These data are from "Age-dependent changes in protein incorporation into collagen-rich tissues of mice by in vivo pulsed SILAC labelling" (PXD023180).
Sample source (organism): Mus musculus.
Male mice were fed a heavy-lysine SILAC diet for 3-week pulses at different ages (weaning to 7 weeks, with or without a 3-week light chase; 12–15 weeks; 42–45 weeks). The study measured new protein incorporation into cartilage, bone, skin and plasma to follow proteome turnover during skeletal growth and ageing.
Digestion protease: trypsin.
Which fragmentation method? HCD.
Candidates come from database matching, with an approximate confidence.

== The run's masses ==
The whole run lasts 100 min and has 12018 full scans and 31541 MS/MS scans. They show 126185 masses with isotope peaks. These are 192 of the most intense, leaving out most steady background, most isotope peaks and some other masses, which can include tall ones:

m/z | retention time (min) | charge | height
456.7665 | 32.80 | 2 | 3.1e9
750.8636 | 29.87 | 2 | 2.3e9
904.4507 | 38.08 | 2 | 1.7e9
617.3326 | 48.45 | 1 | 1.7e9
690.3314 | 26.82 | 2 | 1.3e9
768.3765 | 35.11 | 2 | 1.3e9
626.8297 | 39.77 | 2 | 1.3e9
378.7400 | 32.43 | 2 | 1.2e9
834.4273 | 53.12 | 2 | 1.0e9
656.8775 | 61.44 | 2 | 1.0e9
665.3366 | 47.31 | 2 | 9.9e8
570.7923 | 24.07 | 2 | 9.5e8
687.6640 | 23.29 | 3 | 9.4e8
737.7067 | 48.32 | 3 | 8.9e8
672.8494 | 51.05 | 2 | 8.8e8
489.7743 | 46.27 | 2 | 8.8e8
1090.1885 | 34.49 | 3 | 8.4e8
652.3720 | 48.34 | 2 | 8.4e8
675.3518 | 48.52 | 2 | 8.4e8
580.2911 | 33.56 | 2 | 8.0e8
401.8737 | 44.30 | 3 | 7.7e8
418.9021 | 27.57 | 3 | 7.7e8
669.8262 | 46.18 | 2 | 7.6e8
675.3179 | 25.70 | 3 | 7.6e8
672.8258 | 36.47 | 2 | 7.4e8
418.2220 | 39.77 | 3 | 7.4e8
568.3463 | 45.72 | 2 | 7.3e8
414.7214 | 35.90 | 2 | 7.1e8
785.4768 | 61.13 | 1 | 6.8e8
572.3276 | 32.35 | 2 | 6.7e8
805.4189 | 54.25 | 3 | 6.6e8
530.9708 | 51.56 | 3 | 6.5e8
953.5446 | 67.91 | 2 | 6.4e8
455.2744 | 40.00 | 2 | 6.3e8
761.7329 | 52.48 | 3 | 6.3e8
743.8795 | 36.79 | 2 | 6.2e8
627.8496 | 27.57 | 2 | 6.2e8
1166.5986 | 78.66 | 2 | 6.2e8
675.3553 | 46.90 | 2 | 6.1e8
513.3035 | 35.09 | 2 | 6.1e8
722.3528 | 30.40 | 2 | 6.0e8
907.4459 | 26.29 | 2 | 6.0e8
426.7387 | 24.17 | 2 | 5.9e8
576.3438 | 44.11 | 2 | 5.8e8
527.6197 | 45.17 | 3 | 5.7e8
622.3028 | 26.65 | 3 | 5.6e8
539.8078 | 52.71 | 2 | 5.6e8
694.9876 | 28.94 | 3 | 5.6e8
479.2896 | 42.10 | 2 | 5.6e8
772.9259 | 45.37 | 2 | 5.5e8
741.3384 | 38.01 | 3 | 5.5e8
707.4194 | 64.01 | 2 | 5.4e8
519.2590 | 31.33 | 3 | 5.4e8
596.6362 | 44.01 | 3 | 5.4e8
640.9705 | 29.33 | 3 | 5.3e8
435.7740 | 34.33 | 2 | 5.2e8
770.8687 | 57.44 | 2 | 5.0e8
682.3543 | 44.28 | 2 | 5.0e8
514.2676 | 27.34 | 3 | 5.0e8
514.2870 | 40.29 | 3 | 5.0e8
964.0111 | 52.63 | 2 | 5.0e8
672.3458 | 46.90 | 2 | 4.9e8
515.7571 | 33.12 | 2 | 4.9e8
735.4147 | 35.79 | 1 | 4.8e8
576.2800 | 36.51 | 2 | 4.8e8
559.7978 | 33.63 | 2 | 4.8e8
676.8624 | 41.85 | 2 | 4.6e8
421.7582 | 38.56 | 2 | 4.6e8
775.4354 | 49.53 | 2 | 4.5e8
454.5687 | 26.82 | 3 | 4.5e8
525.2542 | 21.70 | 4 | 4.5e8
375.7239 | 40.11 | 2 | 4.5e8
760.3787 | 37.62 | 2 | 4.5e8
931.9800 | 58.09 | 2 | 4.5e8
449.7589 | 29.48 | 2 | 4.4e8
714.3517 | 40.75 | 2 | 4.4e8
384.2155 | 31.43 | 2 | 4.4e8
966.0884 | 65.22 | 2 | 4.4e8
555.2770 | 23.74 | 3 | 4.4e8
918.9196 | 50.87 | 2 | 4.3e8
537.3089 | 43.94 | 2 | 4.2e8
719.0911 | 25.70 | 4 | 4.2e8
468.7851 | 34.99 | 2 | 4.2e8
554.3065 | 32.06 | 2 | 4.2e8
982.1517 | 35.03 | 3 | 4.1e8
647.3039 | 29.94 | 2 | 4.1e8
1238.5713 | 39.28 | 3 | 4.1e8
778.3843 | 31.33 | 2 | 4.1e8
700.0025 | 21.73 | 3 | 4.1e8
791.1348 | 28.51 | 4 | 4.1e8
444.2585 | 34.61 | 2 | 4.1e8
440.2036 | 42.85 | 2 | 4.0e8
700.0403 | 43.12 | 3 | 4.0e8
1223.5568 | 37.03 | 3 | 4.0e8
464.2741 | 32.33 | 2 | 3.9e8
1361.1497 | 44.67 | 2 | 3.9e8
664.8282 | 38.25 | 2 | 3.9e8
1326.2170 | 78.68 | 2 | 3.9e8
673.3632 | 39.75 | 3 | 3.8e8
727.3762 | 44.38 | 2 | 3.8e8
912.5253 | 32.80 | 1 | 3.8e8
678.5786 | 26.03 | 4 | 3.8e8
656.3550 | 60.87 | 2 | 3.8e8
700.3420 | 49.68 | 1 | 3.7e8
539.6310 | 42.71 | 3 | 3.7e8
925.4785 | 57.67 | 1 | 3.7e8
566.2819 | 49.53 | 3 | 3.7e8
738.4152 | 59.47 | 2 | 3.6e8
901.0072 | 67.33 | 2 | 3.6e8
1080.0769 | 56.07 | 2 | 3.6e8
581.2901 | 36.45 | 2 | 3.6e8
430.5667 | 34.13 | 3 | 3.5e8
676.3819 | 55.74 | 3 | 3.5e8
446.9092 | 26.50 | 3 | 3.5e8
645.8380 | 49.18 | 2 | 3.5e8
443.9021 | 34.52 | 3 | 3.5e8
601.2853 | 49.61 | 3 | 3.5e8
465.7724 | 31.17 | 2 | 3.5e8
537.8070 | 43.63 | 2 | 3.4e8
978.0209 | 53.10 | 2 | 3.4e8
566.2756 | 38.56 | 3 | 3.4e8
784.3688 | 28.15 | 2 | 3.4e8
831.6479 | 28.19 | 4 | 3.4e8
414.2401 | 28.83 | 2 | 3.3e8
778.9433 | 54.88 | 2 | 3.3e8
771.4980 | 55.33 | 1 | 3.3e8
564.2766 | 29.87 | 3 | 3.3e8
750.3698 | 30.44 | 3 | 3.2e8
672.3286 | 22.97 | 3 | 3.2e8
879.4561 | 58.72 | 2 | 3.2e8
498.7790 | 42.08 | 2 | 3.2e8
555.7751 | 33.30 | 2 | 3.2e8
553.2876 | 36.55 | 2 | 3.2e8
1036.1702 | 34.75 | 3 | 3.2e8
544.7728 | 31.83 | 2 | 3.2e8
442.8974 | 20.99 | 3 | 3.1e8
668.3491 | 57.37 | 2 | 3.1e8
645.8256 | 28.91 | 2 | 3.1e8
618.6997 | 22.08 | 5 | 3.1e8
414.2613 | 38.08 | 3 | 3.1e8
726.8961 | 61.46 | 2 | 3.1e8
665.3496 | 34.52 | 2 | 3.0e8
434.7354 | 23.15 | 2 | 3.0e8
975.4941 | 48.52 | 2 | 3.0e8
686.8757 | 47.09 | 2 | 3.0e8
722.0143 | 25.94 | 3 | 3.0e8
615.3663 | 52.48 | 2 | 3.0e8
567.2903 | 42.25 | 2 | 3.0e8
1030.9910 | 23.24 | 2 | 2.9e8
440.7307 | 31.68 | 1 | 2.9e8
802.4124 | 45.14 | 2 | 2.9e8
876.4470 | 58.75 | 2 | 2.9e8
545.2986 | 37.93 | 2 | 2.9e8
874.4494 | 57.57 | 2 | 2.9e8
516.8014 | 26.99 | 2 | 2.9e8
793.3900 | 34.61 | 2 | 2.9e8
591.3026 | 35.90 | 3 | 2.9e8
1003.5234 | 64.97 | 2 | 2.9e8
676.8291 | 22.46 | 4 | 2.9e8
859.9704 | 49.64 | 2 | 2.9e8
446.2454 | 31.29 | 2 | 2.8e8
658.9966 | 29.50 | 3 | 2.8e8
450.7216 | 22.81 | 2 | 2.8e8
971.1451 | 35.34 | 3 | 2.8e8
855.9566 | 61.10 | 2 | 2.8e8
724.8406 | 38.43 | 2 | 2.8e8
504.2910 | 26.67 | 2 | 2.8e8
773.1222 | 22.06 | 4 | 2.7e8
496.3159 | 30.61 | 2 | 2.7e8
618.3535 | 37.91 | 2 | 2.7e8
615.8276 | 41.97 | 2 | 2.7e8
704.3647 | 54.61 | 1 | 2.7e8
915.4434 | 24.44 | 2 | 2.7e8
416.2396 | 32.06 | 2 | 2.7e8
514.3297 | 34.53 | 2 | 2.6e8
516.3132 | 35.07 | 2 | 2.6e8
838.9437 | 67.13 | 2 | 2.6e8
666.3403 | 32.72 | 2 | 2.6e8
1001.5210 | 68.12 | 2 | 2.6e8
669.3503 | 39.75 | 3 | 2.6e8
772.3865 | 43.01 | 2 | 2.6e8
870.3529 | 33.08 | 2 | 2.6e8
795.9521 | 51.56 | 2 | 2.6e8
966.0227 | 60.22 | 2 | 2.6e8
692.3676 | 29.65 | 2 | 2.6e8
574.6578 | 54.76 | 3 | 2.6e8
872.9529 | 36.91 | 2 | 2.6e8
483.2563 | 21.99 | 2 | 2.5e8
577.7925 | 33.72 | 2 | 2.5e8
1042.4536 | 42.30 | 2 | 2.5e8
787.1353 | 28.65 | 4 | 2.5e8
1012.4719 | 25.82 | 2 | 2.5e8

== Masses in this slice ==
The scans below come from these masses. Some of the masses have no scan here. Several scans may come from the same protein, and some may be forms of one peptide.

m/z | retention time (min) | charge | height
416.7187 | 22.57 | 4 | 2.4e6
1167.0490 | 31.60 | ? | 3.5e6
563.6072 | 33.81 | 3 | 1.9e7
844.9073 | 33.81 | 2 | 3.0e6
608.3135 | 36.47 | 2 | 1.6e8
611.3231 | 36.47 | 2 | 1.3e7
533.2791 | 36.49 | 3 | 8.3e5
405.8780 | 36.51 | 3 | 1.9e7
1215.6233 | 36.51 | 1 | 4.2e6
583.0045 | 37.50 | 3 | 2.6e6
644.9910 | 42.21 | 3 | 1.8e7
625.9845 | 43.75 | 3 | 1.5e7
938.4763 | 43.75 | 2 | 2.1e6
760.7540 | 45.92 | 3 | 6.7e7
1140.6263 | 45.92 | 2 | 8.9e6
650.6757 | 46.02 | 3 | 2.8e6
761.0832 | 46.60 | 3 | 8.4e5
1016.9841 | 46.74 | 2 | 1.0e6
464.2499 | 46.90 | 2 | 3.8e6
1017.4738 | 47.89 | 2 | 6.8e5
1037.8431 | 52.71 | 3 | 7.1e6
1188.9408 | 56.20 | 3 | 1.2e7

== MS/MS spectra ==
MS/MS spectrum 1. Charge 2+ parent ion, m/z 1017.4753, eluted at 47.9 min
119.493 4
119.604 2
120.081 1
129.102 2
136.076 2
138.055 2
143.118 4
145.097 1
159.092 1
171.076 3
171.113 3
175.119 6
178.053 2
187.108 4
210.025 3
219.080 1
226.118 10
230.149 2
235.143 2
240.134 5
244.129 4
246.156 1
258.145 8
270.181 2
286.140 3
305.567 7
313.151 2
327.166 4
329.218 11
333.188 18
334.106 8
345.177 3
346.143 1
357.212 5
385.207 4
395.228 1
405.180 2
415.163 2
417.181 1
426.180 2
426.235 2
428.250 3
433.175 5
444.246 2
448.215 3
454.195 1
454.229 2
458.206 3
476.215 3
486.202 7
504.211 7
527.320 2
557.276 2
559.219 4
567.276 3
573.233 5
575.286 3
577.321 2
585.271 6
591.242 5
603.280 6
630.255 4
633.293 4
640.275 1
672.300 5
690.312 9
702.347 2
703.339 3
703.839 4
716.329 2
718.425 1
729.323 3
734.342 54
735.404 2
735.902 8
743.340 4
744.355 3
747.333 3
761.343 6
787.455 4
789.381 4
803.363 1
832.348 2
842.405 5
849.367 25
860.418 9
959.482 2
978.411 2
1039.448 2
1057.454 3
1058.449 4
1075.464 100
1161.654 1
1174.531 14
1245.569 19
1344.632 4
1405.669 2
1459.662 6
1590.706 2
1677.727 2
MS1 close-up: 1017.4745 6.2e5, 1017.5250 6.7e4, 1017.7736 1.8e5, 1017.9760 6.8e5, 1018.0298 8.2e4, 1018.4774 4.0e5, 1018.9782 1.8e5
Peak labels: 1075.464 (y10+), 734.342 (y7+), 849.367 (y8+), 1245.569 (y12+), 333.188 (y3+), 1174.531 (y11+), 329.218 (a4+), 226.118 (b3-H2O+), 690.312 (b7+), 860.418 (b9+), 258.145 (int(SGI)), 334.106 (int(SMD)), 175.119 (y1+), 1459.662 (y14+), 672.300 (b7-H2O+), 357.212 (b4+), 240.134 (int(SGI-H2O)), 842.405 (b9-H2O+), 433.175 (int(SMDV)), 143.118 (int(GI-CO)), 385.207 (int(DVAV)), 244.129 (b3+), 1344.632 (y13+), 633.293 (y6+), 187.108 (b2+), 1058.449 (y10-H2O+ M+1), 789.381 (b8+), 575.286 (b6+), 1057.454 (y10-H2O+), 286.140 (int(DVA)), 171.113 (int(GI)), 448.215 (y4+), 345.177 (int(SGIS)), 1677.727 (y16+), 426.235 (b5-H2O+), 557.276 (b6-H2O+), 444.246 (b5+), 270.181 (int(VAV)), 978.411 (y9+), 832.348 (y8-NH3+), 716.329 (y7-H2O+), 1590.706 (y15+), 959.482 (b10+), 346.143 (int(MDV)), 246.156 (y2+), 417.181 (int(MDVA)), 219.080 (int(SM))
Plausible peptides:
  VSGISMDVAVPEN[Deamidated]TGQDSAR (prob. 0.99)

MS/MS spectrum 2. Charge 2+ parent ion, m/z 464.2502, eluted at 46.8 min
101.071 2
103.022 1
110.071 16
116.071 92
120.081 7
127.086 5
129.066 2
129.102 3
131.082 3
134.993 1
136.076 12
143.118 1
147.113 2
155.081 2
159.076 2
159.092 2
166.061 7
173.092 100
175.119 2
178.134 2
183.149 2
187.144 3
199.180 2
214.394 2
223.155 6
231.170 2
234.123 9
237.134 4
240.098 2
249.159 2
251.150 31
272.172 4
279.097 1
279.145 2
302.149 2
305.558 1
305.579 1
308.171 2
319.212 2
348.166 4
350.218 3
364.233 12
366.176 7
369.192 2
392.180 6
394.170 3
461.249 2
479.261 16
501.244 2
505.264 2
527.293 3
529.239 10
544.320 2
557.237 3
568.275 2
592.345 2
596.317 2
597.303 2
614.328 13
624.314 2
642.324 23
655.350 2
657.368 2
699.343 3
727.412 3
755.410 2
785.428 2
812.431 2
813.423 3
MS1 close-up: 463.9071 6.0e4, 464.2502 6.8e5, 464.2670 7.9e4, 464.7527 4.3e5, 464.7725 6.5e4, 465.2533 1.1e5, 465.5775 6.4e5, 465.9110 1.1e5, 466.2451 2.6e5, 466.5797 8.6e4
Peak labels: 173.092 (y2+), 116.071 (y1+), 251.150 (b2+), 642.324 (b5+), 479.261 (b4+), 110.071 (Imm-H), 614.328 (a5+), 364.233 (b3+), 136.076 (Imm-Y), 529.239 (int(HLDY)), 366.176 (int(HLD)), 392.180 (int(LDY)), 223.155 (a2+), 727.412 (a6+), 624.314 (b5-H2O+), 755.410 (b6+), 155.081 (y2-H2O+), 505.264 (int(LDYI)), 461.249 (b4-H2O+), 812.431 (b7+), 279.097 (int(DY))
Plausible peptides:
  LHLDYIGP (prob. 0.99)

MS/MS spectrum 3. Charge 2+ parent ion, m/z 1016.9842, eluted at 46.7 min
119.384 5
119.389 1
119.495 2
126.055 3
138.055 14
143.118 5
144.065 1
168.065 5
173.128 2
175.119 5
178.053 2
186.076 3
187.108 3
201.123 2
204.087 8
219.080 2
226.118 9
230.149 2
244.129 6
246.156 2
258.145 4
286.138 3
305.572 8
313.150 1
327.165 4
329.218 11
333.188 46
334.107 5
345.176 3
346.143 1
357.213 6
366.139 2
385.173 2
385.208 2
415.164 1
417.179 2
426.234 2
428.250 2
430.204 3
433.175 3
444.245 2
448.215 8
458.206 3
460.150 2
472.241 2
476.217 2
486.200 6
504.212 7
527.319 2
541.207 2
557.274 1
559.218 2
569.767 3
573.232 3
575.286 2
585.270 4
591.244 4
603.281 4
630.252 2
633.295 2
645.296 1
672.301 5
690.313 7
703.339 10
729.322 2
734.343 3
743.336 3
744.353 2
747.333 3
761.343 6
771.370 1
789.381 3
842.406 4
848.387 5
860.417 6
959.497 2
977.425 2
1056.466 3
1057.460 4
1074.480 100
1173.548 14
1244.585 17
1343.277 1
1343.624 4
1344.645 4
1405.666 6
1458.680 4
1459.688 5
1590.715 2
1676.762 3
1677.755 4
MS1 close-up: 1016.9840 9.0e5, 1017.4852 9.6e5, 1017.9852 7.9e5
Relative to scan 1, the neutral mass is about 0.98 Da lighter. Shared peaks include scan 1's b8+, b9+, y1+, y2+, y3+, y4+, y6+ and y7+. Shifted by that mass: scan 1's y8+ to 848.387, y9+ to 977.425, y10+ to 1074.480, y11+ to 1173.548, y12+ to 1244.585.
Peak labels: 1074.480 (y10+), 333.188 (y3+), 1244.585 (y12+), 1173.548 (y11+), 329.218 (a4+), 226.118 (b3-H2O+), 448.215 (y4+), 690.313 (b7+), 244.129 (b3+), 357.213 (b4+), 860.417 (b9+), 175.119 (y1+), 672.301 (b7-H2O+), 848.387 (y8+), 334.107 (int(SMD)), 1459.688 (y14+ M+1), 1458.680 (y14+), 1057.460 (y10-NH3+), 258.145 (int(SGI)), 842.406 (b9-H2O+), 1677.755 (y16+ M+1), 286.138 (int(DVA)), 433.175 (int(SMDV)), 1056.466 (y10-H2O+), 187.108 (b2+), 734.343 (y7+), 430.204 (y4-H2O+), 789.381 (b8+), 345.176 (int(SGIS)), 1676.762 (y16+), 633.295 (y6+), 385.208 (int(DVAV)), 246.156 (y2+), 201.123 (int(IS)), 219.080 (int(SM)), 575.286 (b6+), 977.425 (y9+), 173.128 (int(IS-CO)), 444.245 (b5+), 417.179 (int(MDVA)), 426.234 (b5-H2O+), 346.143 (int(MDV)), 771.370 (b8-H2O+), 557.274 (b6-H2O+)
Plausible peptides:
  VSGISMDVAVPENTGQDSAR (prob. 0.99)

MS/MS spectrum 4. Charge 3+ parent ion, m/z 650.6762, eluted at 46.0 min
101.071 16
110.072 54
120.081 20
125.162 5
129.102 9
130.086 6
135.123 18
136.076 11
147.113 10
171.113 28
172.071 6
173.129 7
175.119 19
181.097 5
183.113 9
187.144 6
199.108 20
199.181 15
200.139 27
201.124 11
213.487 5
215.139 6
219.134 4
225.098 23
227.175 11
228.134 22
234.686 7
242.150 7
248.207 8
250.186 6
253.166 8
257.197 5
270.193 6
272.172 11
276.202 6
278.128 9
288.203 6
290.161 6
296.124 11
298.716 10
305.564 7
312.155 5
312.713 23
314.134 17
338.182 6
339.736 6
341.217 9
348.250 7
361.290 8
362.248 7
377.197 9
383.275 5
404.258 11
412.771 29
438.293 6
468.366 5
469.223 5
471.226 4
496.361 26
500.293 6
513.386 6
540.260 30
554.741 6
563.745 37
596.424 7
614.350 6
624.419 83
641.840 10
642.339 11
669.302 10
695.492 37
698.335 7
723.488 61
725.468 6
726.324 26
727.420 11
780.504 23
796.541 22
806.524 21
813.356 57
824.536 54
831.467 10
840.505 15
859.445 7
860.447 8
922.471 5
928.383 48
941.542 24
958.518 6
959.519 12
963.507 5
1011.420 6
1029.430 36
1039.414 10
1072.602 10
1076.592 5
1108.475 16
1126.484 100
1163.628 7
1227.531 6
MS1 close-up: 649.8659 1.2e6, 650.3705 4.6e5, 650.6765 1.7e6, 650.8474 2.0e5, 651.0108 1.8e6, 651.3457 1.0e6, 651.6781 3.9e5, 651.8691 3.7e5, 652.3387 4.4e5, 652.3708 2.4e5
Peak labels: 1126.484 (y10+), 624.419 (b5+), 723.488 (b6+), 813.356 (y7+), 824.536 (b7+), 928.383 (y8+), 695.492 (a6+), 563.745 (y10++), 1029.430 (y9+), 540.260 (y4+), 412.771 (b7++), 171.113 (int(TP-CO)), 200.139 (int(QV-CO)), 726.324 (y6+), 496.361 (b4+), 312.713 (b5++), 796.541 (a7+), 228.134 (int(QV)), 806.524 (b7-H2O+), 199.108 (int(TP)), 175.119 (y1+), 314.134 (int(PTD)), 101.071 (Imm-Q), 1108.475 (y10-H2O+), 199.181 (int(LL-CO)), 201.124 (int(VT)), 227.175 (int(LL)), 296.124 (int(PTD-H2O)), 136.076 (Imm-Y), 404.258 (b7-NH3++), 669.302 (y5+), 377.197 (y3+), 183.113 (int(VT-H2O)), 341.217 (int(LQV)), 278.128 (y2+), 253.166 (b2-NH3+), 173.129 (int(VT-CO)), 596.424 (a5+), 362.248 (b6++), 242.150 (int(LQ)), 1011.420 (y9-H2O+), 1227.531 (y11+), 554.741 (y10-H2O++), 270.193 (b2+), 383.275 (b3+), 468.366 (a4+), 181.097 (int(TP-H2O))
Plausible peptides:
  LRLLQVTPTDSGEYVCR (prob. 0.99)

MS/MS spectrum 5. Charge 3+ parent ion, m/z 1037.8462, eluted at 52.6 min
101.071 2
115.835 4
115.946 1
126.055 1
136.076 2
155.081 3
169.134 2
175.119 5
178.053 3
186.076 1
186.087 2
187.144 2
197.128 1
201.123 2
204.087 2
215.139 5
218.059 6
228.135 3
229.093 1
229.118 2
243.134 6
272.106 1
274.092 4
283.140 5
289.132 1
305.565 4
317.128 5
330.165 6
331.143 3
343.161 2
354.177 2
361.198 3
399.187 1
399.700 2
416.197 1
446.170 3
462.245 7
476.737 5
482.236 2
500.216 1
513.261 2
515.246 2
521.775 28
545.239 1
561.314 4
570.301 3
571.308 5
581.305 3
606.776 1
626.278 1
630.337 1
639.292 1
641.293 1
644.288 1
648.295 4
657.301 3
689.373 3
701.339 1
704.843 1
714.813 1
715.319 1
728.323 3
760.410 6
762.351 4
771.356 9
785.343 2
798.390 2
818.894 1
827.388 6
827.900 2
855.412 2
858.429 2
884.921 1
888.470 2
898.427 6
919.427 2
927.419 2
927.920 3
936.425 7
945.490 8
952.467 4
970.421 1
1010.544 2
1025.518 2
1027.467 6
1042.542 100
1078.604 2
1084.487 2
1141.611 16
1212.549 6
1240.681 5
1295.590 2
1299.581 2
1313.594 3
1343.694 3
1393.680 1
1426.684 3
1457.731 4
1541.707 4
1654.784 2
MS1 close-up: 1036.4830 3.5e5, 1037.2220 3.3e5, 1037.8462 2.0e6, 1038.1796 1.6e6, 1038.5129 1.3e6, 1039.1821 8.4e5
Peak labels: 1042.542 (y9+), 521.775 (y9++), 1141.611 (y10+), 771.356 (b15++), 945.490 (y8+), 462.245 (y3+), 936.425 (b18++), 218.059 (int(NC)), 760.410 (y6+), 1212.549 (b12+), 330.165 (b3+), 898.427 (b9+), 827.388 (b8+), 1027.467 (b10+), 243.134 (b2+), 175.119 (y1+), 571.308 (y10++), 215.139 (a2+), 1240.681 (y11+), 283.140 (int(PGQ)), 317.128 (int(NCV)), 1541.707 (b15+), 648.295 (b13-H2O++), 1457.731 (y13+), 762.351 (b15-H2O++), 561.314 (y4+), 689.373 (y5+), 657.301 (b13++), 446.170 (int(DLNC)), 331.143 (int(LNC)), 155.081 (int(PG)), 1343.694 (y12+), 927.920 (b18-NH3++), 1426.684 (b14+), 361.198 (y2+), 728.323 (b7+), 581.305 (int(PGQAQV)), 228.135 (int(LN)), 1313.594 (b13+), 888.470 (y7+), 1025.518 (y9-NH3+), 513.261 (y9-NH3++), 201.123 (int(VT)), 229.118 (int(LD)), 1084.487 (b11+), 482.236 (int(PGQAQ)), 343.161 (int(DLN)), 827.900 (b16++), 1654.784 (b16+), 354.177 (int(PGQA)), 186.087 (int(GQ)), 1295.590 (b13-H2O+), 927.419 (b18-H2O++), 169.134 (int(VP-CO)), 101.071 (Imm-Q), 416.197 (int(NCVV)), 704.843 (b14-H2O++), 606.776 (b12++), 884.921 (b17++), 818.894 (b16-H2O++), 197.128 (int(VP)), 399.187 (b4-H2O+)
Plausible peptides:
  IESSSSHVAEGQTLDLNCVVPGQAQVTWR (prob. 0.99)

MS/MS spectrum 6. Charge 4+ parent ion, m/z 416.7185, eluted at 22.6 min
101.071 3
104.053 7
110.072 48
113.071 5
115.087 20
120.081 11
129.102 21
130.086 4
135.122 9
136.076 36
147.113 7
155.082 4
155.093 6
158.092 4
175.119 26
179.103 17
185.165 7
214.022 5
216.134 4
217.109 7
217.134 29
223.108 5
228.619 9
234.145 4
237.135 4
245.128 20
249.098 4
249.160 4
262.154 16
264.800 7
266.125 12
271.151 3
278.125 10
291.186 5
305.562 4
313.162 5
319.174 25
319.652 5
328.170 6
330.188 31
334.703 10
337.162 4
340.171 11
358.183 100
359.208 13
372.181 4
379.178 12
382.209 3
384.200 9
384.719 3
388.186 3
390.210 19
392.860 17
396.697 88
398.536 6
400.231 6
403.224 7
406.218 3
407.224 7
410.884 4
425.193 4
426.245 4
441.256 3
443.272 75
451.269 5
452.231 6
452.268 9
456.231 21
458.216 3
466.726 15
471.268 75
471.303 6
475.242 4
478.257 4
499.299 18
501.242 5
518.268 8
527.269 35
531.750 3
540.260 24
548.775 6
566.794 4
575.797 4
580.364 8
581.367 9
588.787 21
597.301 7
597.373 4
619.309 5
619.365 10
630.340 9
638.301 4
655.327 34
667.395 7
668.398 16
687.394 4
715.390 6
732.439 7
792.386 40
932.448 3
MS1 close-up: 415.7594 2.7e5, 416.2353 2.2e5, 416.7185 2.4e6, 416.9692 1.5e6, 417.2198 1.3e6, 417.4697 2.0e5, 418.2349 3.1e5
Peak labels: 358.183 (b4+), 396.697 (y7++), 471.268 (b5+), 443.272 (a5+), 110.072 (Imm-H), 792.386 (y7+), 527.269 (y5+), 655.327 (y6+), 330.188 (a4+), 217.134 (int(PF-CO)), 175.119 (y1+), 319.174 (y3+), 540.260 (y9-NH3++), 456.231 (y4+), 588.787 (y10-NH3++), 245.128 (int(PF)), 262.154 (y2+), 466.726 (y8-NH3++), 266.125 (int(HQ)), 340.171 (b4-H2O+), 120.081 (Imm-F), 228.619 (y4++), 597.301 (y10++), 264.800 (y7+++), 398.536 (y10+++), 328.170 (y6++), 715.390 (b7+), 548.775 (y9++), 319.652 (y6-NH3++), 337.162 (int(HQA)), 158.092 (y1-NH3+), 638.301 (y6-NH3+), 475.242 (y8++), 687.394 (a7+), 932.448 (y8-NH3+), 388.186 (y7-NH3++), 101.071 (Imm-Q), 271.151 (b3+)
Plausible peptides:
  RGGSLPFR[Deamidated]HQAHGSR (prob. 0.99)

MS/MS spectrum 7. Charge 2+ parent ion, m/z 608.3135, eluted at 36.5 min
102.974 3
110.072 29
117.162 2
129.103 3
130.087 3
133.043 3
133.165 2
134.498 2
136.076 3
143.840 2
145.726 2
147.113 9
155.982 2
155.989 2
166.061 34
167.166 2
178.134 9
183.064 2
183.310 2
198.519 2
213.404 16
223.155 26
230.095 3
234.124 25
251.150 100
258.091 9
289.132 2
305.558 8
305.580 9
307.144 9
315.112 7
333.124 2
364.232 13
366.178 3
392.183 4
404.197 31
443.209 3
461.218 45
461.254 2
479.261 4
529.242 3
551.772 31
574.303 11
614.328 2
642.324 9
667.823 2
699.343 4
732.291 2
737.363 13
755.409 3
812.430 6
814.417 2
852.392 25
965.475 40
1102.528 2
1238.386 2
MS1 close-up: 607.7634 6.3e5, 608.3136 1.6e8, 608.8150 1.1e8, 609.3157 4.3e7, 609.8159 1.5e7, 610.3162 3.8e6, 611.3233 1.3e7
Relative to scan 2, this peptide measures about 288.13 Da heavier. Shared peaks include that scan's b2+, b3+, b4+, b5+, b6+ and b7+. Shifted by that mass: scan 2's y1+ to 404.197 (y3+ here), y2+ to 461.218 (y4+ here).
Peak labels: 251.150 (b2+), 461.218 (y4+), 965.475 (y8+), 404.197 (y3+), 551.772 (y9++), 110.072 (Imm-H), 223.155 (a2+), 852.392 (y7+), 737.363 (y6+), 364.232 (b3+), 574.303 (y5+), 307.144 (y2+), 642.324 (b5+), 258.091 (int(PC[Carbamidomethyl])), 147.113 (y1+), 315.112 (int(GPC[Carbamidomethyl])), 812.430 (b7+), 479.261 (b4+), 392.183 (int(LDY)), 755.409 (b6+), 130.087 (y1-NH3+), 529.242 (int(HLDY)), 230.095 (int(PC[Carbamidomethyl]-CO)), 129.103 (y1-H2O+), 443.209 (y4-H2O+), 136.076 (Imm-Y), 366.178 (int(HLD)), 133.043 (Imm-C(cam)), 289.132 (y2-H2O+), 614.328 (a5+), 1102.528 (y9+), 461.254 (b4-H2O+)
Plausible peptides:
  LHLDYIGPC[Carbamidomethyl]K (prob. 0.99)

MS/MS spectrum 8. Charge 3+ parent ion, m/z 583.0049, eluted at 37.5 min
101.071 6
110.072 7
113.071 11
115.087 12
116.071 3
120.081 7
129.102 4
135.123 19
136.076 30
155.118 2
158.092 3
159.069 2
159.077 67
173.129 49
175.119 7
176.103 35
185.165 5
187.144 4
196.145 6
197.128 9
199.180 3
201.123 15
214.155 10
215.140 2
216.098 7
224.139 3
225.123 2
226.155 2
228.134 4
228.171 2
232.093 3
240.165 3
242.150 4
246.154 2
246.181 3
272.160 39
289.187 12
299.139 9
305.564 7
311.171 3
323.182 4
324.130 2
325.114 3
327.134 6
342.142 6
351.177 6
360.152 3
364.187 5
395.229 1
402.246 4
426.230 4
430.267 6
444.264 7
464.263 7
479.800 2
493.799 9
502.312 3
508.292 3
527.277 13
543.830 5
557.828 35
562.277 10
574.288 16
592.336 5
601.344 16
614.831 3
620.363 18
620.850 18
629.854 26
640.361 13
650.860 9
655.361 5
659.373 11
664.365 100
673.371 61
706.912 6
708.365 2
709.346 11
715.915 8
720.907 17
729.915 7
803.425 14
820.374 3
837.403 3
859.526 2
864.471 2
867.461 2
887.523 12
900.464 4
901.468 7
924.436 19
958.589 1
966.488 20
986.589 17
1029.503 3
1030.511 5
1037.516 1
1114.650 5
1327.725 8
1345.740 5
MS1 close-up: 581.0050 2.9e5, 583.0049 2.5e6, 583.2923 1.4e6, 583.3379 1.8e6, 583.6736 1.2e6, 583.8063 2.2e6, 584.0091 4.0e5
Peak labels: 664.365 (b14-H2O++), 159.077 (y1-NH3+), 673.371 (b14++), 173.129 (int(SI-CO)), 272.160 (y2-NH3+), 176.103 (y1+), 557.828 (b11++), 629.854 (b13++), 620.363 (b6+), 620.850 (b13-H2O++), 986.589 (b10+), 720.907 (b15-H2O++), 601.344 (b12++), 201.123 (int(SI)), 289.187 (y2+), 887.523 (b9+), 493.799 (b10++), 1327.725 (b14-H2O+), 729.915 (b15++), 110.072 (Imm-H), 216.098 (int(QS)), 444.264 (b9++), 464.263 (b5+), 351.177 (b4+), 101.071 (Imm-Q), 592.336 (b12-H2O++), 1114.650 (b11+), 1345.740 (b14+), 129.102 (a2+), 228.134 (int(VQ)), 323.182 (a4+), 360.152 (int(QSGS)), 158.092 (y1-H2O+), 232.093 (int(SGS)), 859.526 (a9+), 958.589 (a10+)
Plausible peptides:
  VGGHLRPGIVQSGSIIR[Deamidated] (prob. 0.90)

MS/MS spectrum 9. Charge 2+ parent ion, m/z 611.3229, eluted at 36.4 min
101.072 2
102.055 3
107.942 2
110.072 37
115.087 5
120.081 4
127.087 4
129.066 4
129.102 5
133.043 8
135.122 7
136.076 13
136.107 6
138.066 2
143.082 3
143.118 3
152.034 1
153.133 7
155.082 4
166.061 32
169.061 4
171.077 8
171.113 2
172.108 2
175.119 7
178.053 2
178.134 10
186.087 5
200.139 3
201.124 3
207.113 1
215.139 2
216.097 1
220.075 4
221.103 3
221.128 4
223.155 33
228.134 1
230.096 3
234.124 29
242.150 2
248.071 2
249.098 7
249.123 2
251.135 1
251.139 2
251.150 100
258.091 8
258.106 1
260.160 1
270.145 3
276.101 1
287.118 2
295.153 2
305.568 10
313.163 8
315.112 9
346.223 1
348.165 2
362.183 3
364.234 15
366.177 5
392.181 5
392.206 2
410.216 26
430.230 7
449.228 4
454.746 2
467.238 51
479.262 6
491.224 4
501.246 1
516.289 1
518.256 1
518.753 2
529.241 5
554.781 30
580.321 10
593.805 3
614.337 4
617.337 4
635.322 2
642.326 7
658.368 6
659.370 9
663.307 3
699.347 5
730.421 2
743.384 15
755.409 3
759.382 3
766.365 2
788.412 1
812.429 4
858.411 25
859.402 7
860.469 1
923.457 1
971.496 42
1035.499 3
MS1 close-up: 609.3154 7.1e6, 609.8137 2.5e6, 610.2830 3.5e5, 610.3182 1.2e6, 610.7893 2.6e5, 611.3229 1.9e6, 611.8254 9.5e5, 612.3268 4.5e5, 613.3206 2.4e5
Relative to scan 7, the neutral mass is about 6.02 Da heavier. Shared peaks include scan 7's b2+, b3+, b4+, b5+, b6+ and b7+. Shifted by that mass: scan 7's y1+ to 153.133, y2+ to 313.163, y3+ to 410.216, y4+ to 467.238, y5+ to 580.321.
Peak labels: 251.150 (b2+), 467.238 (y4+), 971.496 (y8+), 110.072 (Imm-H), 223.155 (a2+), 554.781 (y9++), 410.216 (y3+), 858.411 (y7+), 743.384 (y6+), 364.234 (b3+), 136.076 (Imm-Y), 580.321 (y5+), 315.112 (int(GPC[Carbamidomethyl])), 133.043 (Imm-C(cam)), 313.163 (y2+), 258.091 (int(PC[Carbamidomethyl])), 135.122 (y1-H2O+), 642.326 (b5+), 153.133 (y1+), 859.402 (y7+ M+1), 136.107 (y1-NH3+), 479.262 (b4+), 529.241 (int(HLDY)), 392.181 (int(LDY)), 366.177 (int(HLD)), 155.082 (int(GP)), 812.429 (b7+), 449.228 (y4-H2O+), 614.337 (a5+), 127.087 (int(GP-CO)), 143.118 (int(IG-CO)), 755.409 (b6+), 230.096 (int(PC[Carbamidomethyl]-CO)), 295.153 (y2-H2O+), 171.113 (int(IG)), 392.206 (y3-H2O+), 346.223 (b3-H2O+)
Plausible peptides:
  LHLDYIGPC[Carbamidomethyl]K[Label:13C(6)] (prob. 0.99)

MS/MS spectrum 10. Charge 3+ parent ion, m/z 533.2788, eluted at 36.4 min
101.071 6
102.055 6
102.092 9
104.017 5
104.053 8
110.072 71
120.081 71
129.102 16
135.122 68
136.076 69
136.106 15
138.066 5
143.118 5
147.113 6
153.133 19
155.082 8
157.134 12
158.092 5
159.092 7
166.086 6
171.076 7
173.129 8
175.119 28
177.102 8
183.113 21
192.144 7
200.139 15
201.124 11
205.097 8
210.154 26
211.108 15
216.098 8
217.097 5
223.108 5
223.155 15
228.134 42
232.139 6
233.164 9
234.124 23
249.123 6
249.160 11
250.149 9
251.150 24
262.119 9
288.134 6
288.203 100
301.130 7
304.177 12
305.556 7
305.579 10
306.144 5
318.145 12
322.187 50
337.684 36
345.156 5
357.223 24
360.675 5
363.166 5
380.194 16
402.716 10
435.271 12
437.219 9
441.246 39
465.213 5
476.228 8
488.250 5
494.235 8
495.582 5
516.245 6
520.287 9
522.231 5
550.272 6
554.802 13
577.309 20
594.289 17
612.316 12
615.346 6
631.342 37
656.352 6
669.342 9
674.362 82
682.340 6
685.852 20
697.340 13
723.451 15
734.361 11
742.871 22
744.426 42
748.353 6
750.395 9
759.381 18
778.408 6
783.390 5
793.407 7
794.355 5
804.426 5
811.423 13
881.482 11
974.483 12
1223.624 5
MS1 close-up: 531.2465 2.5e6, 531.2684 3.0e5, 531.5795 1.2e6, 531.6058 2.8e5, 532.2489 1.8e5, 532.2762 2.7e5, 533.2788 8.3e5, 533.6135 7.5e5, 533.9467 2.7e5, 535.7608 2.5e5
Peak labels: 674.362 (y6+), 110.072 (Imm-H), 120.081 (Imm-F), 136.076 (Imm-Y), 135.122 (y1-H2O+), 228.134 (b2+), 337.684 (y6++), 210.154 (y2+), 357.223 (y3+), 742.871 (y12++), 685.852 (y11++), 577.309 (y5+), 153.133 (y1+), 200.139 (a2+), 136.106 (y1-NH3+), 211.108 (b2-NH3+), 811.423 (y7+), 554.802 (y9++), 612.316 (y10++), 318.145 (int(PGY)), 974.483 (y8+), 734.361 (y12-NH3++), 520.287 (y4+), 192.144 (y2-H2O+), 550.272 (int(DK[Label:13C(6)]YH)), 1223.624 (y10+), 522.231 (int(PGYFG)), 465.213 (int(PGYF)), 495.582 (y12+++)
Plausible peptides:
  INFDK[Label:13C(6)]YHPGYFGK[Label:13C(6)] (prob. 0.99)

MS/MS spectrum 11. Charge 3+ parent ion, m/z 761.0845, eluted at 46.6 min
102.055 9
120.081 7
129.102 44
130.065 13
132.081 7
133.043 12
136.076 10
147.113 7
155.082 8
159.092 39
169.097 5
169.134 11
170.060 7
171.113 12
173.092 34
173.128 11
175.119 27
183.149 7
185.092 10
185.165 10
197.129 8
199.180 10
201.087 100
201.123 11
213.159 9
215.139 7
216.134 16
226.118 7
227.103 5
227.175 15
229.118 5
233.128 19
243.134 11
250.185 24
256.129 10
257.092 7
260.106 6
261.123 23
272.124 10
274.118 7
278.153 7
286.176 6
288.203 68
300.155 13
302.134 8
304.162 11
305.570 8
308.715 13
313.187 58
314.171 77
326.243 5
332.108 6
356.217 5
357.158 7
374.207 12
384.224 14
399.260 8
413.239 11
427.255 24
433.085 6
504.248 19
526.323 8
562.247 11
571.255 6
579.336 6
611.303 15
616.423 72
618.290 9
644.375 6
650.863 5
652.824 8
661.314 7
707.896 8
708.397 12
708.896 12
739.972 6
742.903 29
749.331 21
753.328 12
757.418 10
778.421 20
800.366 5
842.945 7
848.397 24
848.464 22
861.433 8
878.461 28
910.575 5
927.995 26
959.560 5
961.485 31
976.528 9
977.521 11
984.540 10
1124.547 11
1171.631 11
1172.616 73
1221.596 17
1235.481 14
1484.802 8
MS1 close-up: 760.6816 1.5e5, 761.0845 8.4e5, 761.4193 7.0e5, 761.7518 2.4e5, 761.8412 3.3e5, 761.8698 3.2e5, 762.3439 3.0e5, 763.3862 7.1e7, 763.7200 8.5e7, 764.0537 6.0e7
Peak labels: 201.087 (b2+), 314.171 (b3+), 1172.616 (y10+), 313.187 (int(PSK)), 173.092 (a2+), 742.903 (y13++), 878.461 (y16++), 175.119 (y1+), 927.995 (y17++), 427.255 (b4+), 778.421 (y14++), 384.224 (int(APSK)), 300.155 (int(VAE)), 708.397 (b7-H2O+), 413.239 (int(LVAE)), 562.247 (y4+), 304.162 (y2+), 256.129 (int(APS)), 984.540 (y18++), 272.124 (int(AEA)), 102.055 (Imm-E), 399.260 (a4+), 526.323 (b5+), 1484.802 (y13+), 861.433 (y7+), 661.314 (y5+), 842.945 (y15++), 286.176 (a3+), 650.863 (y11++), 326.243 (int(LLV)), 356.217 (int(ELL))
Plausible peptides:
  AELLVAEAPSKPITVTVEEQ[Deamidated]R (prob. 0.99)

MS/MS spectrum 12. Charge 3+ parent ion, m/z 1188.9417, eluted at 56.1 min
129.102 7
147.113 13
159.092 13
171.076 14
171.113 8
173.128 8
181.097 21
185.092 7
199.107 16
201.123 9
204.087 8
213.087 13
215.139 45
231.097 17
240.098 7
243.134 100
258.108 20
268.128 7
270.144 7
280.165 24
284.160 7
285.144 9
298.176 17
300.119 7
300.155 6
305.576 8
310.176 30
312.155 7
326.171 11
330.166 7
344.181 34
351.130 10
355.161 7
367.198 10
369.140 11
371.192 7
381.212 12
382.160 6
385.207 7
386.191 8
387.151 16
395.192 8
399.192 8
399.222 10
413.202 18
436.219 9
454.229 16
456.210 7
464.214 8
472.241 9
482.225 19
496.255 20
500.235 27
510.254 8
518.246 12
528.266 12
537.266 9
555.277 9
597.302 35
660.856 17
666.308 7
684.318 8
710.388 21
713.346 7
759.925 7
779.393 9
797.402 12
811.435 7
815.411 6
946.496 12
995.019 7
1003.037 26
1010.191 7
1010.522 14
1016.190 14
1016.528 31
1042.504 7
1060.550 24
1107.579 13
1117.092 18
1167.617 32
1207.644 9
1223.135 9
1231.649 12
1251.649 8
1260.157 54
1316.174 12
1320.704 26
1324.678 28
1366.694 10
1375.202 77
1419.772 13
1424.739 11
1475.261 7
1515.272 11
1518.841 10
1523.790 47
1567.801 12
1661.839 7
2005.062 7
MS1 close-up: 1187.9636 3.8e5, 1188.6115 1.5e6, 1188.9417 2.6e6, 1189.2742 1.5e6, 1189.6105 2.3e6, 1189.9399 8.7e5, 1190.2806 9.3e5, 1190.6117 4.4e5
Peak labels: 243.134 (b2+), 1375.202 (y24++), 1260.157 (y22++), 1523.790 (y27++), 215.139 (a2+), 597.302 (y4+), 344.181 (b3+), 1167.617 (y20++), 310.176 (y2+), 1324.678 (y23++), 500.235 (b5-H2O+), 1320.704 (y11+), 1003.037 (y17++), 1060.550 (y18++), 280.165 (int(PTV-H2O)), 181.097 (int(PT-H2O)), 710.388 (y5+), 496.255 (y3+), 1117.092 (y19++), 413.202 (b4-H2O+), 231.097 (int(ET)), 660.856 (y11++), 298.176 (int(PTV)), 199.107 (int(PT)), 1010.522 (y8+), 1107.579 (y9+), 213.087 (int(ET-H2O)), 159.092 (Imm-W), 147.113 (y1+), 1419.772 (y12+), 797.402 (b8-H2O+), 528.266 (int(PTVTE)), 1231.649 (y21++), 518.246 (b5+), 1316.174 (y23-NH3++), 946.496 (y16++), 1424.739 (y25++), 326.171 (b3-H2O+), 1515.272 (y27-NH3++), 1366.694 (y24-NH3++), 399.222 (int(PTVT)), 1518.841 (y13+), 201.123 (int(TV)), 1223.135 (y21-NH3++), 171.113 (int(PT-CO)), 173.128 (int(TV-CO)), 1251.649 (y22-NH3++), 385.207 (int(SPTV)), 1475.261 (y26++), 811.435 (y6+), 330.166 (int(VTE)), 129.102 (y1-H2O+), 759.925 (y13++), 2005.062 (y17+), 185.092 (int(SP)), 312.155 (int(VTE-H2O)), 815.411 (b8+)
Plausible peptides:
  IETSSPTVTEGQTLDLNC[Carbamidomethyl]VVVGRPQATITWYK at M+1 (prob. 0.90)

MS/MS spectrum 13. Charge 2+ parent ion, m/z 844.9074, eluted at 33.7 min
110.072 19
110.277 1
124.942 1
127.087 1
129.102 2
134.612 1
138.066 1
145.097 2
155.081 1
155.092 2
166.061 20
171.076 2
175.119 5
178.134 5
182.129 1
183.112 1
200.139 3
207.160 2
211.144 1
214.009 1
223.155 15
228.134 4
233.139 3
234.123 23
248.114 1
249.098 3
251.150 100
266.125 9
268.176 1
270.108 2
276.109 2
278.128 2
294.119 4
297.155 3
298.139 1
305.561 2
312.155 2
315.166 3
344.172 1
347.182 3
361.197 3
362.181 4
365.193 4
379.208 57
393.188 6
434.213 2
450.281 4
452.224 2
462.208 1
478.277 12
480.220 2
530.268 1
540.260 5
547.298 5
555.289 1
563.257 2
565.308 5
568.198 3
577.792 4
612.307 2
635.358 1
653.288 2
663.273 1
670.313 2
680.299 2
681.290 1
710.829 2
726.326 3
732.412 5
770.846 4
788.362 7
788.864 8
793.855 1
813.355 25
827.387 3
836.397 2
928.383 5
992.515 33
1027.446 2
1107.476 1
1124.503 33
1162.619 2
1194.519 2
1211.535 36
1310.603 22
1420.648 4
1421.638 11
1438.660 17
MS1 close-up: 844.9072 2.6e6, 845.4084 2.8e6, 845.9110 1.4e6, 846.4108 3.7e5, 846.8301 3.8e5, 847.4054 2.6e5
Peak labels: 251.150 (b2+), 379.208 (b3+), 1211.535 (y11+), 1124.503 (y10+), 813.355 (y7+), 1310.603 (y12+), 110.072 (Imm-H), 1438.660 (y13+), 223.155 (a2+), 478.277 (b4+), 1421.638 (y13-NH3+), 266.125 (int(HQ)), 788.864 (y14++ M+1), 788.362 (y14++), 540.260 (y4+), 547.298 (b5-H2O+), 928.383 (y8+), 565.308 (b5+), 175.119 (y1+), 365.193 (int(HQV)), 228.134 (int(QV)), 1420.648 (y13-H2O+), 362.181 (b3-NH3+), 450.281 (a4+), 361.197 (b3-H2O+), 200.139 (int(QV-CO)), 297.155 (int(QVS-H2O)), 233.139 (b2-H2O+), 315.166 (int(QVS)), 726.326 (y6+), 452.224 (int(HQVS)), 836.397 (parent-NH3++), 710.829 (y13-H2O++), 1027.446 (y9+), 278.128 (y2+), 312.155 (int(PVD)), 1194.519 (y11-NH3+), 1107.476 (y10-NH3+)
Plausible peptides:
  LHQVSPVDSGEYVCR (prob. 0.99)

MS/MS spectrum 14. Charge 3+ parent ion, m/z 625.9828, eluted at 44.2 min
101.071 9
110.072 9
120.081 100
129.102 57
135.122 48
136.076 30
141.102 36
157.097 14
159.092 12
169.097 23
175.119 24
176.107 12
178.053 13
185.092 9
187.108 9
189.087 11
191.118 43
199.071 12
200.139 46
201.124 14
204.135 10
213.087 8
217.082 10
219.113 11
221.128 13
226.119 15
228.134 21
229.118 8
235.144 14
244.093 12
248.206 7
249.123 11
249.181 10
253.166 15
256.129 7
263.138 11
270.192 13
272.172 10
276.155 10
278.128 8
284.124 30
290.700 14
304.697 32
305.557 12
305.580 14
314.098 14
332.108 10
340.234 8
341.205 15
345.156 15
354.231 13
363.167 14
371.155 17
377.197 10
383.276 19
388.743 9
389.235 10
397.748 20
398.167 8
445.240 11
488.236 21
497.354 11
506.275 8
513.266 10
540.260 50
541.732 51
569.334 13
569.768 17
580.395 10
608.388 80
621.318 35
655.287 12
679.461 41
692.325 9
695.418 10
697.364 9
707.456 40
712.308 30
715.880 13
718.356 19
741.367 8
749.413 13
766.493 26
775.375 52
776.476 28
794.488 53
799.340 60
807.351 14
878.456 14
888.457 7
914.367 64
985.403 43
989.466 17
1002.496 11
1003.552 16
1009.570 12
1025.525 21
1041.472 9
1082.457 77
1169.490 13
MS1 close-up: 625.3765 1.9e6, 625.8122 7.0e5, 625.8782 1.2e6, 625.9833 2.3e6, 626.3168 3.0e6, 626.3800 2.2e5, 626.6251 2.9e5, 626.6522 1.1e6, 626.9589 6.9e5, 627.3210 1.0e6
Peak labels: 608.388 (b5+), 1082.457 (y10+), 914.367 (y8+), 799.340 (y7+), 794.488 (b7+), 541.732 (y10++), 540.260 (y4+), 985.403 (y9+), 679.461 (a6+), 707.456 (b6+), 304.697 (b5++), 712.308 (y6+), 136.076 (Imm-Y), 284.124 (int(PAD)), 776.476 (b7-H2O+), 766.493 (a7+), 175.119 (y1+), 397.748 (b7++), 383.276 (b3+), 371.155 (int(SPAD)), 253.166 (b2-NH3+), 1169.490 (y11+), 270.192 (b2+), 354.231 (b6++), 655.287 (y5+), 377.197 (y3+), 389.235 (b7-NH3++), 580.395 (a5+), 388.743 (b7-H2O++), 101.071 (Imm-Q), 741.367 (b14-H2O++), 278.128 (y2+), 256.129 (int(SPA))
Plausible peptides:
  LRLPQVSPADSGDYVCR (prob. 0.99)

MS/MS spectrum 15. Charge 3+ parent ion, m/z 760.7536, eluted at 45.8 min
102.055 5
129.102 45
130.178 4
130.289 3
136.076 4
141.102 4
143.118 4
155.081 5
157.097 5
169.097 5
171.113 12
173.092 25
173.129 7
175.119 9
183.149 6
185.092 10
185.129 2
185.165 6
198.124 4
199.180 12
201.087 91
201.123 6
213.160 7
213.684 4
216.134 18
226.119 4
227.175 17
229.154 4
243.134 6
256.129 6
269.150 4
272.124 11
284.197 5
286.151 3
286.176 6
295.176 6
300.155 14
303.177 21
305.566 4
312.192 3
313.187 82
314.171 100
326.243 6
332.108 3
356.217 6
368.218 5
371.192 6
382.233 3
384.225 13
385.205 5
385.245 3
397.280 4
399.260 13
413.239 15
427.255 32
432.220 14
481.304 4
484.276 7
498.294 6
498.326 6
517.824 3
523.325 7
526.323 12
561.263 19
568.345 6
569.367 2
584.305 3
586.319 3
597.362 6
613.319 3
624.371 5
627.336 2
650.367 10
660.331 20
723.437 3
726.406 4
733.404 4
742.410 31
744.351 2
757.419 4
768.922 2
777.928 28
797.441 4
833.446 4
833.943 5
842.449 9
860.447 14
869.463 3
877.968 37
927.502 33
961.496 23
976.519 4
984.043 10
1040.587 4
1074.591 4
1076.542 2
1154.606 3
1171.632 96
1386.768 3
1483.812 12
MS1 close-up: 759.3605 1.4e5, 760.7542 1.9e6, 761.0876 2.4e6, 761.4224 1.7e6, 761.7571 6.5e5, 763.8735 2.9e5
Relative to scan 11, the neutral mass is about 0.99 Da lighter. The peaks in common include that scan's b2+, b3+, b4+, b5+ and y1+. Moved by the same mass: that scan's y2+ to 303.177, y4+ to 561.263, y5+ to 660.331, y7+ to 860.447, y10+ to 1171.632.
Peak labels: 314.171 (b3+), 1171.632 (y10+), 201.087 (b2+), 313.187 (int(PSK)), 877.968 (y16++), 927.502 (y17++), 427.255 (b4+), 742.410 (y13++), 777.928 (y14++), 173.092 (a2+), 961.496 (y8+), 303.177 (y2+), 660.331 (y5+), 561.263 (y4+), 216.134 (int(SK)), 227.175 (int(LL)), 413.239 (int(LVAE)), 300.155 (int(VAE)), 860.447 (y7+), 432.220 (y3+), 384.225 (int(APSK)), 399.260 (a4+), 1483.812 (y13+), 171.113 (int(VA)), 199.180 (int(LL-CO)), 526.323 (b5+), 272.124 (int(AEA)), 984.043 (y18++), 185.092 (int(PS)), 650.367 (y11++), 175.119 (y1+), 842.449 (y15++), 213.160 (int(LV)), 173.129 (int(TV-CO)), 523.325 (int(PSKPI)), 371.192 (int(VAEA)), 356.217 (int(ELL)), 286.176 (a3+), 256.129 (int(APS)), 201.123 (int(TV)), 326.243 (int(LLV)), 243.134 (int(EL)), 597.362 (b6+), 295.176 (int(PSK-H2O)), 498.326 (a5+), 185.165 (int(LV-CO)), 169.097 (int(AP)), 157.097 (int(PS-CO)), 102.055 (Imm-E), 284.197 (int(LVA)), 833.943 (y15-NH3++), 624.371 (int(PSKPIT)), 198.124 (int(SK-H2O)), 141.102 (int(AP-CO)), 833.446 (y15-H2O++), 797.441 (b8+), 397.280 (int(LLVA)), 1040.587 (y19++), 726.406 (b7+), 143.118 (int(VA-CO)), 733.404 (y13-H2O++), 1386.768 (y12+), 1154.606 (y10-NH3+), 586.319 (y10++), 312.192 (int(PIT)), 286.151 (y2-NH3+), 744.351 (y6-NH3+), 569.367 (a6+), 768.922 (y14-H2O++)
Plausible peptides:
  AELLVAEAPSKPITVTVEEQR (prob. 0.99)

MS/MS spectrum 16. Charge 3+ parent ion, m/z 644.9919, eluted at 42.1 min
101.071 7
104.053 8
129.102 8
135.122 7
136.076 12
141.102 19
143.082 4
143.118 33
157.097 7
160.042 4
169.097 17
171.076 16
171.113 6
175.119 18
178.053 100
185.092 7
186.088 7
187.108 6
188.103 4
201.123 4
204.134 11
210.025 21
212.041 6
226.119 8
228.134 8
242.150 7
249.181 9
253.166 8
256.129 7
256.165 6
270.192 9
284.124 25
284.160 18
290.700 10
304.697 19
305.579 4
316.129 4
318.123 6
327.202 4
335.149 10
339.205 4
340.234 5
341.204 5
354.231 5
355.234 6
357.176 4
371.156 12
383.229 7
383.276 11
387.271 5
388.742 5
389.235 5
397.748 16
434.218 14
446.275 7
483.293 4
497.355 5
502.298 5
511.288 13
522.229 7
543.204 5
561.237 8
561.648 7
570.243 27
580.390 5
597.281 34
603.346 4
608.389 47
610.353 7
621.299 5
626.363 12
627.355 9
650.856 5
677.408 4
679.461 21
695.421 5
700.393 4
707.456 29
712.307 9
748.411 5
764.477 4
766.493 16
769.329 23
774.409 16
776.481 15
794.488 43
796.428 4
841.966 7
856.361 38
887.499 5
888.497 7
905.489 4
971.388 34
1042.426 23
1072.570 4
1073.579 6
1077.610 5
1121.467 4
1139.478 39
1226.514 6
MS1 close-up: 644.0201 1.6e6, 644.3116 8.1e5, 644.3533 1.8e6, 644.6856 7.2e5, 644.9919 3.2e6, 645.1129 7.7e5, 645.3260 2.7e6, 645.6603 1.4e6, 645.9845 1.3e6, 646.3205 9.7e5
Against scan 14, this peptide measures about 57.03 Da heavier. The peaks in common include that scan's b3+, b5+, b5++, b6+, b6++, b7+, b7++ and y1+. Moved by the same mass: that scan's y2+ to 335.149, y3+ to 434.218, y4+ to 597.281, y5+ to 712.307, y6+ to 769.329.
Peak labels: 608.389 (b5+), 794.488 (b7+), 1139.478 (y10+), 856.361 (y7+), 971.388 (y8+), 597.281 (y4+), 707.456 (b6+), 570.243 (y10++), 284.124 (int(PAD)), 769.329 (y6+), 1042.426 (y9+), 679.461 (a6+), 141.102 (int(PA-CO)), 304.697 (b5++), 284.160 (int(VSP)), 175.119 (y1+), 169.097 (int(PA)), 766.493 (a7+), 397.748 (b7++), 776.481 (b7-H2O+), 434.218 (y3+), 136.076 (Imm-Y), 371.156 (int(SPAD)), 383.276 (b3+), 335.149 (y2+), 712.307 (y5+), 270.192 (b2+), 228.134 (int(QV)), 561.237 (y10-H2O++), 253.166 (b2-NH3+), 226.119 (int(PQ)), 185.092 (int(SP)), 101.071 (Imm-Q), 157.097 (int(SP-CO)), 446.275 (b8++), 256.129 (int(SPA)), 1226.514 (y11+), 187.108 (int(VS)), 318.123 (y2-NH3+), 354.231 (b6++), 389.235 (b7-NH3++), 1077.610 (b10+), 580.390 (a5+), 388.742 (b7-H2O++), 543.204 (int(PADSGD)), 339.205 (int(LPQ)), 1121.467 (y10-H2O+)
Plausible peptides:
  LRLPQVSPADSGDYVC[Carbamidomethyl]R (prob. 0.99)

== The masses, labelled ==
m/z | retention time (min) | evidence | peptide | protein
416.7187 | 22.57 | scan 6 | RGGSLPFR[Deamidated]HQAHGSR | a variant or close relative of Hspg2
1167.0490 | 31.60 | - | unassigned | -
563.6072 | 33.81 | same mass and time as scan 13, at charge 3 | LHQVSPVDSGEYVCR | a variant or close relative of Hspg2
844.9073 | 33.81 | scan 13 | LHQVSPVDSGEYVCR | a variant or close relative of Hspg2
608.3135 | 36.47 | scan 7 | LHLDYIGPC[Carbamidomethyl]K | Sparc
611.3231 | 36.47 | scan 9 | LHLDYIGPC[Carbamidomethyl]K[Label:13C(6)] | Sparc
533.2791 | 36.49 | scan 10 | INFDK[Label:13C(6)]YHPGYFGK[Label:13C(6)] | Rpl27a
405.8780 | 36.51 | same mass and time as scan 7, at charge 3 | LHLDYIGPC[Carbamidomethyl]K | Sparc
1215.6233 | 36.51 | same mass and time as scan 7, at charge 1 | LHLDYIGPC[Carbamidomethyl]K | Sparc
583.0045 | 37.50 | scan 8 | VGGHLRPGIVQSGSIIR[Deamidated] | a variant or close relative of Hspg2
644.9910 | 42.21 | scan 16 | LRLPQVSPADSGDYVC[Carbamidomethyl]R | a variant or close relative of Hspg2
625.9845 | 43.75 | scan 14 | LRLPQVSPADSGDYVCR | a variant or close relative of Hspg2
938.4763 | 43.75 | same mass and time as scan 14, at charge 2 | LRLPQVSPADSGDYVCR | a variant or close relative of Hspg2
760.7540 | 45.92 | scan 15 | AELLVAEAPSKPITVTVEEQR | a variant or close relative of Hspg2
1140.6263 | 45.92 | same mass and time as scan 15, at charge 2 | AELLVAEAPSKPITVTVEEQR | a variant or close relative of Hspg2
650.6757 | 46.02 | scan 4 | LRLLQVTPTDSGEYVCR | a variant or close relative of Hspg2
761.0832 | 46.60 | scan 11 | AELLVAEAPSKPITVTVEEQ[Deamidated]R | a variant or close relative of Hspg2
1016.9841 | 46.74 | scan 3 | VSGISMDVAVPENTGQDSAR | a variant or close relative of Hspg2
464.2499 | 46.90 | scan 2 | LHLDYIGP | Sparc
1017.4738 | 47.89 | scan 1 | VSGISMDVAVPEN[Deamidated]TGQDSAR | a variant or close relative of Hspg2
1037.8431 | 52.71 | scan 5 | IESSSSHVAEGQTLDLNCVVPGQAQVTWR | a variant or close relative of Hspg2
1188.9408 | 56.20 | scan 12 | IETSSPTVTEGQTLDLNC[Carbamidomethyl]VVVGRPQATITWYK at M+1 | a variant or close relative of Hspg2

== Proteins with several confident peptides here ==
- Scans 1, 3, 4, 5, 6, 8, 11, 12, 13, 14, 15 and 16: 9 peptides of Basement membrane-specific heparan sulfate proteoglycan core protein (Hspg2, Q05793) or of its close relatives.
- Scans 2, 7 and 9: 2 peptides of SPARC (Sparc, P07214). These scans cover residues 140-149 of its 302 residues.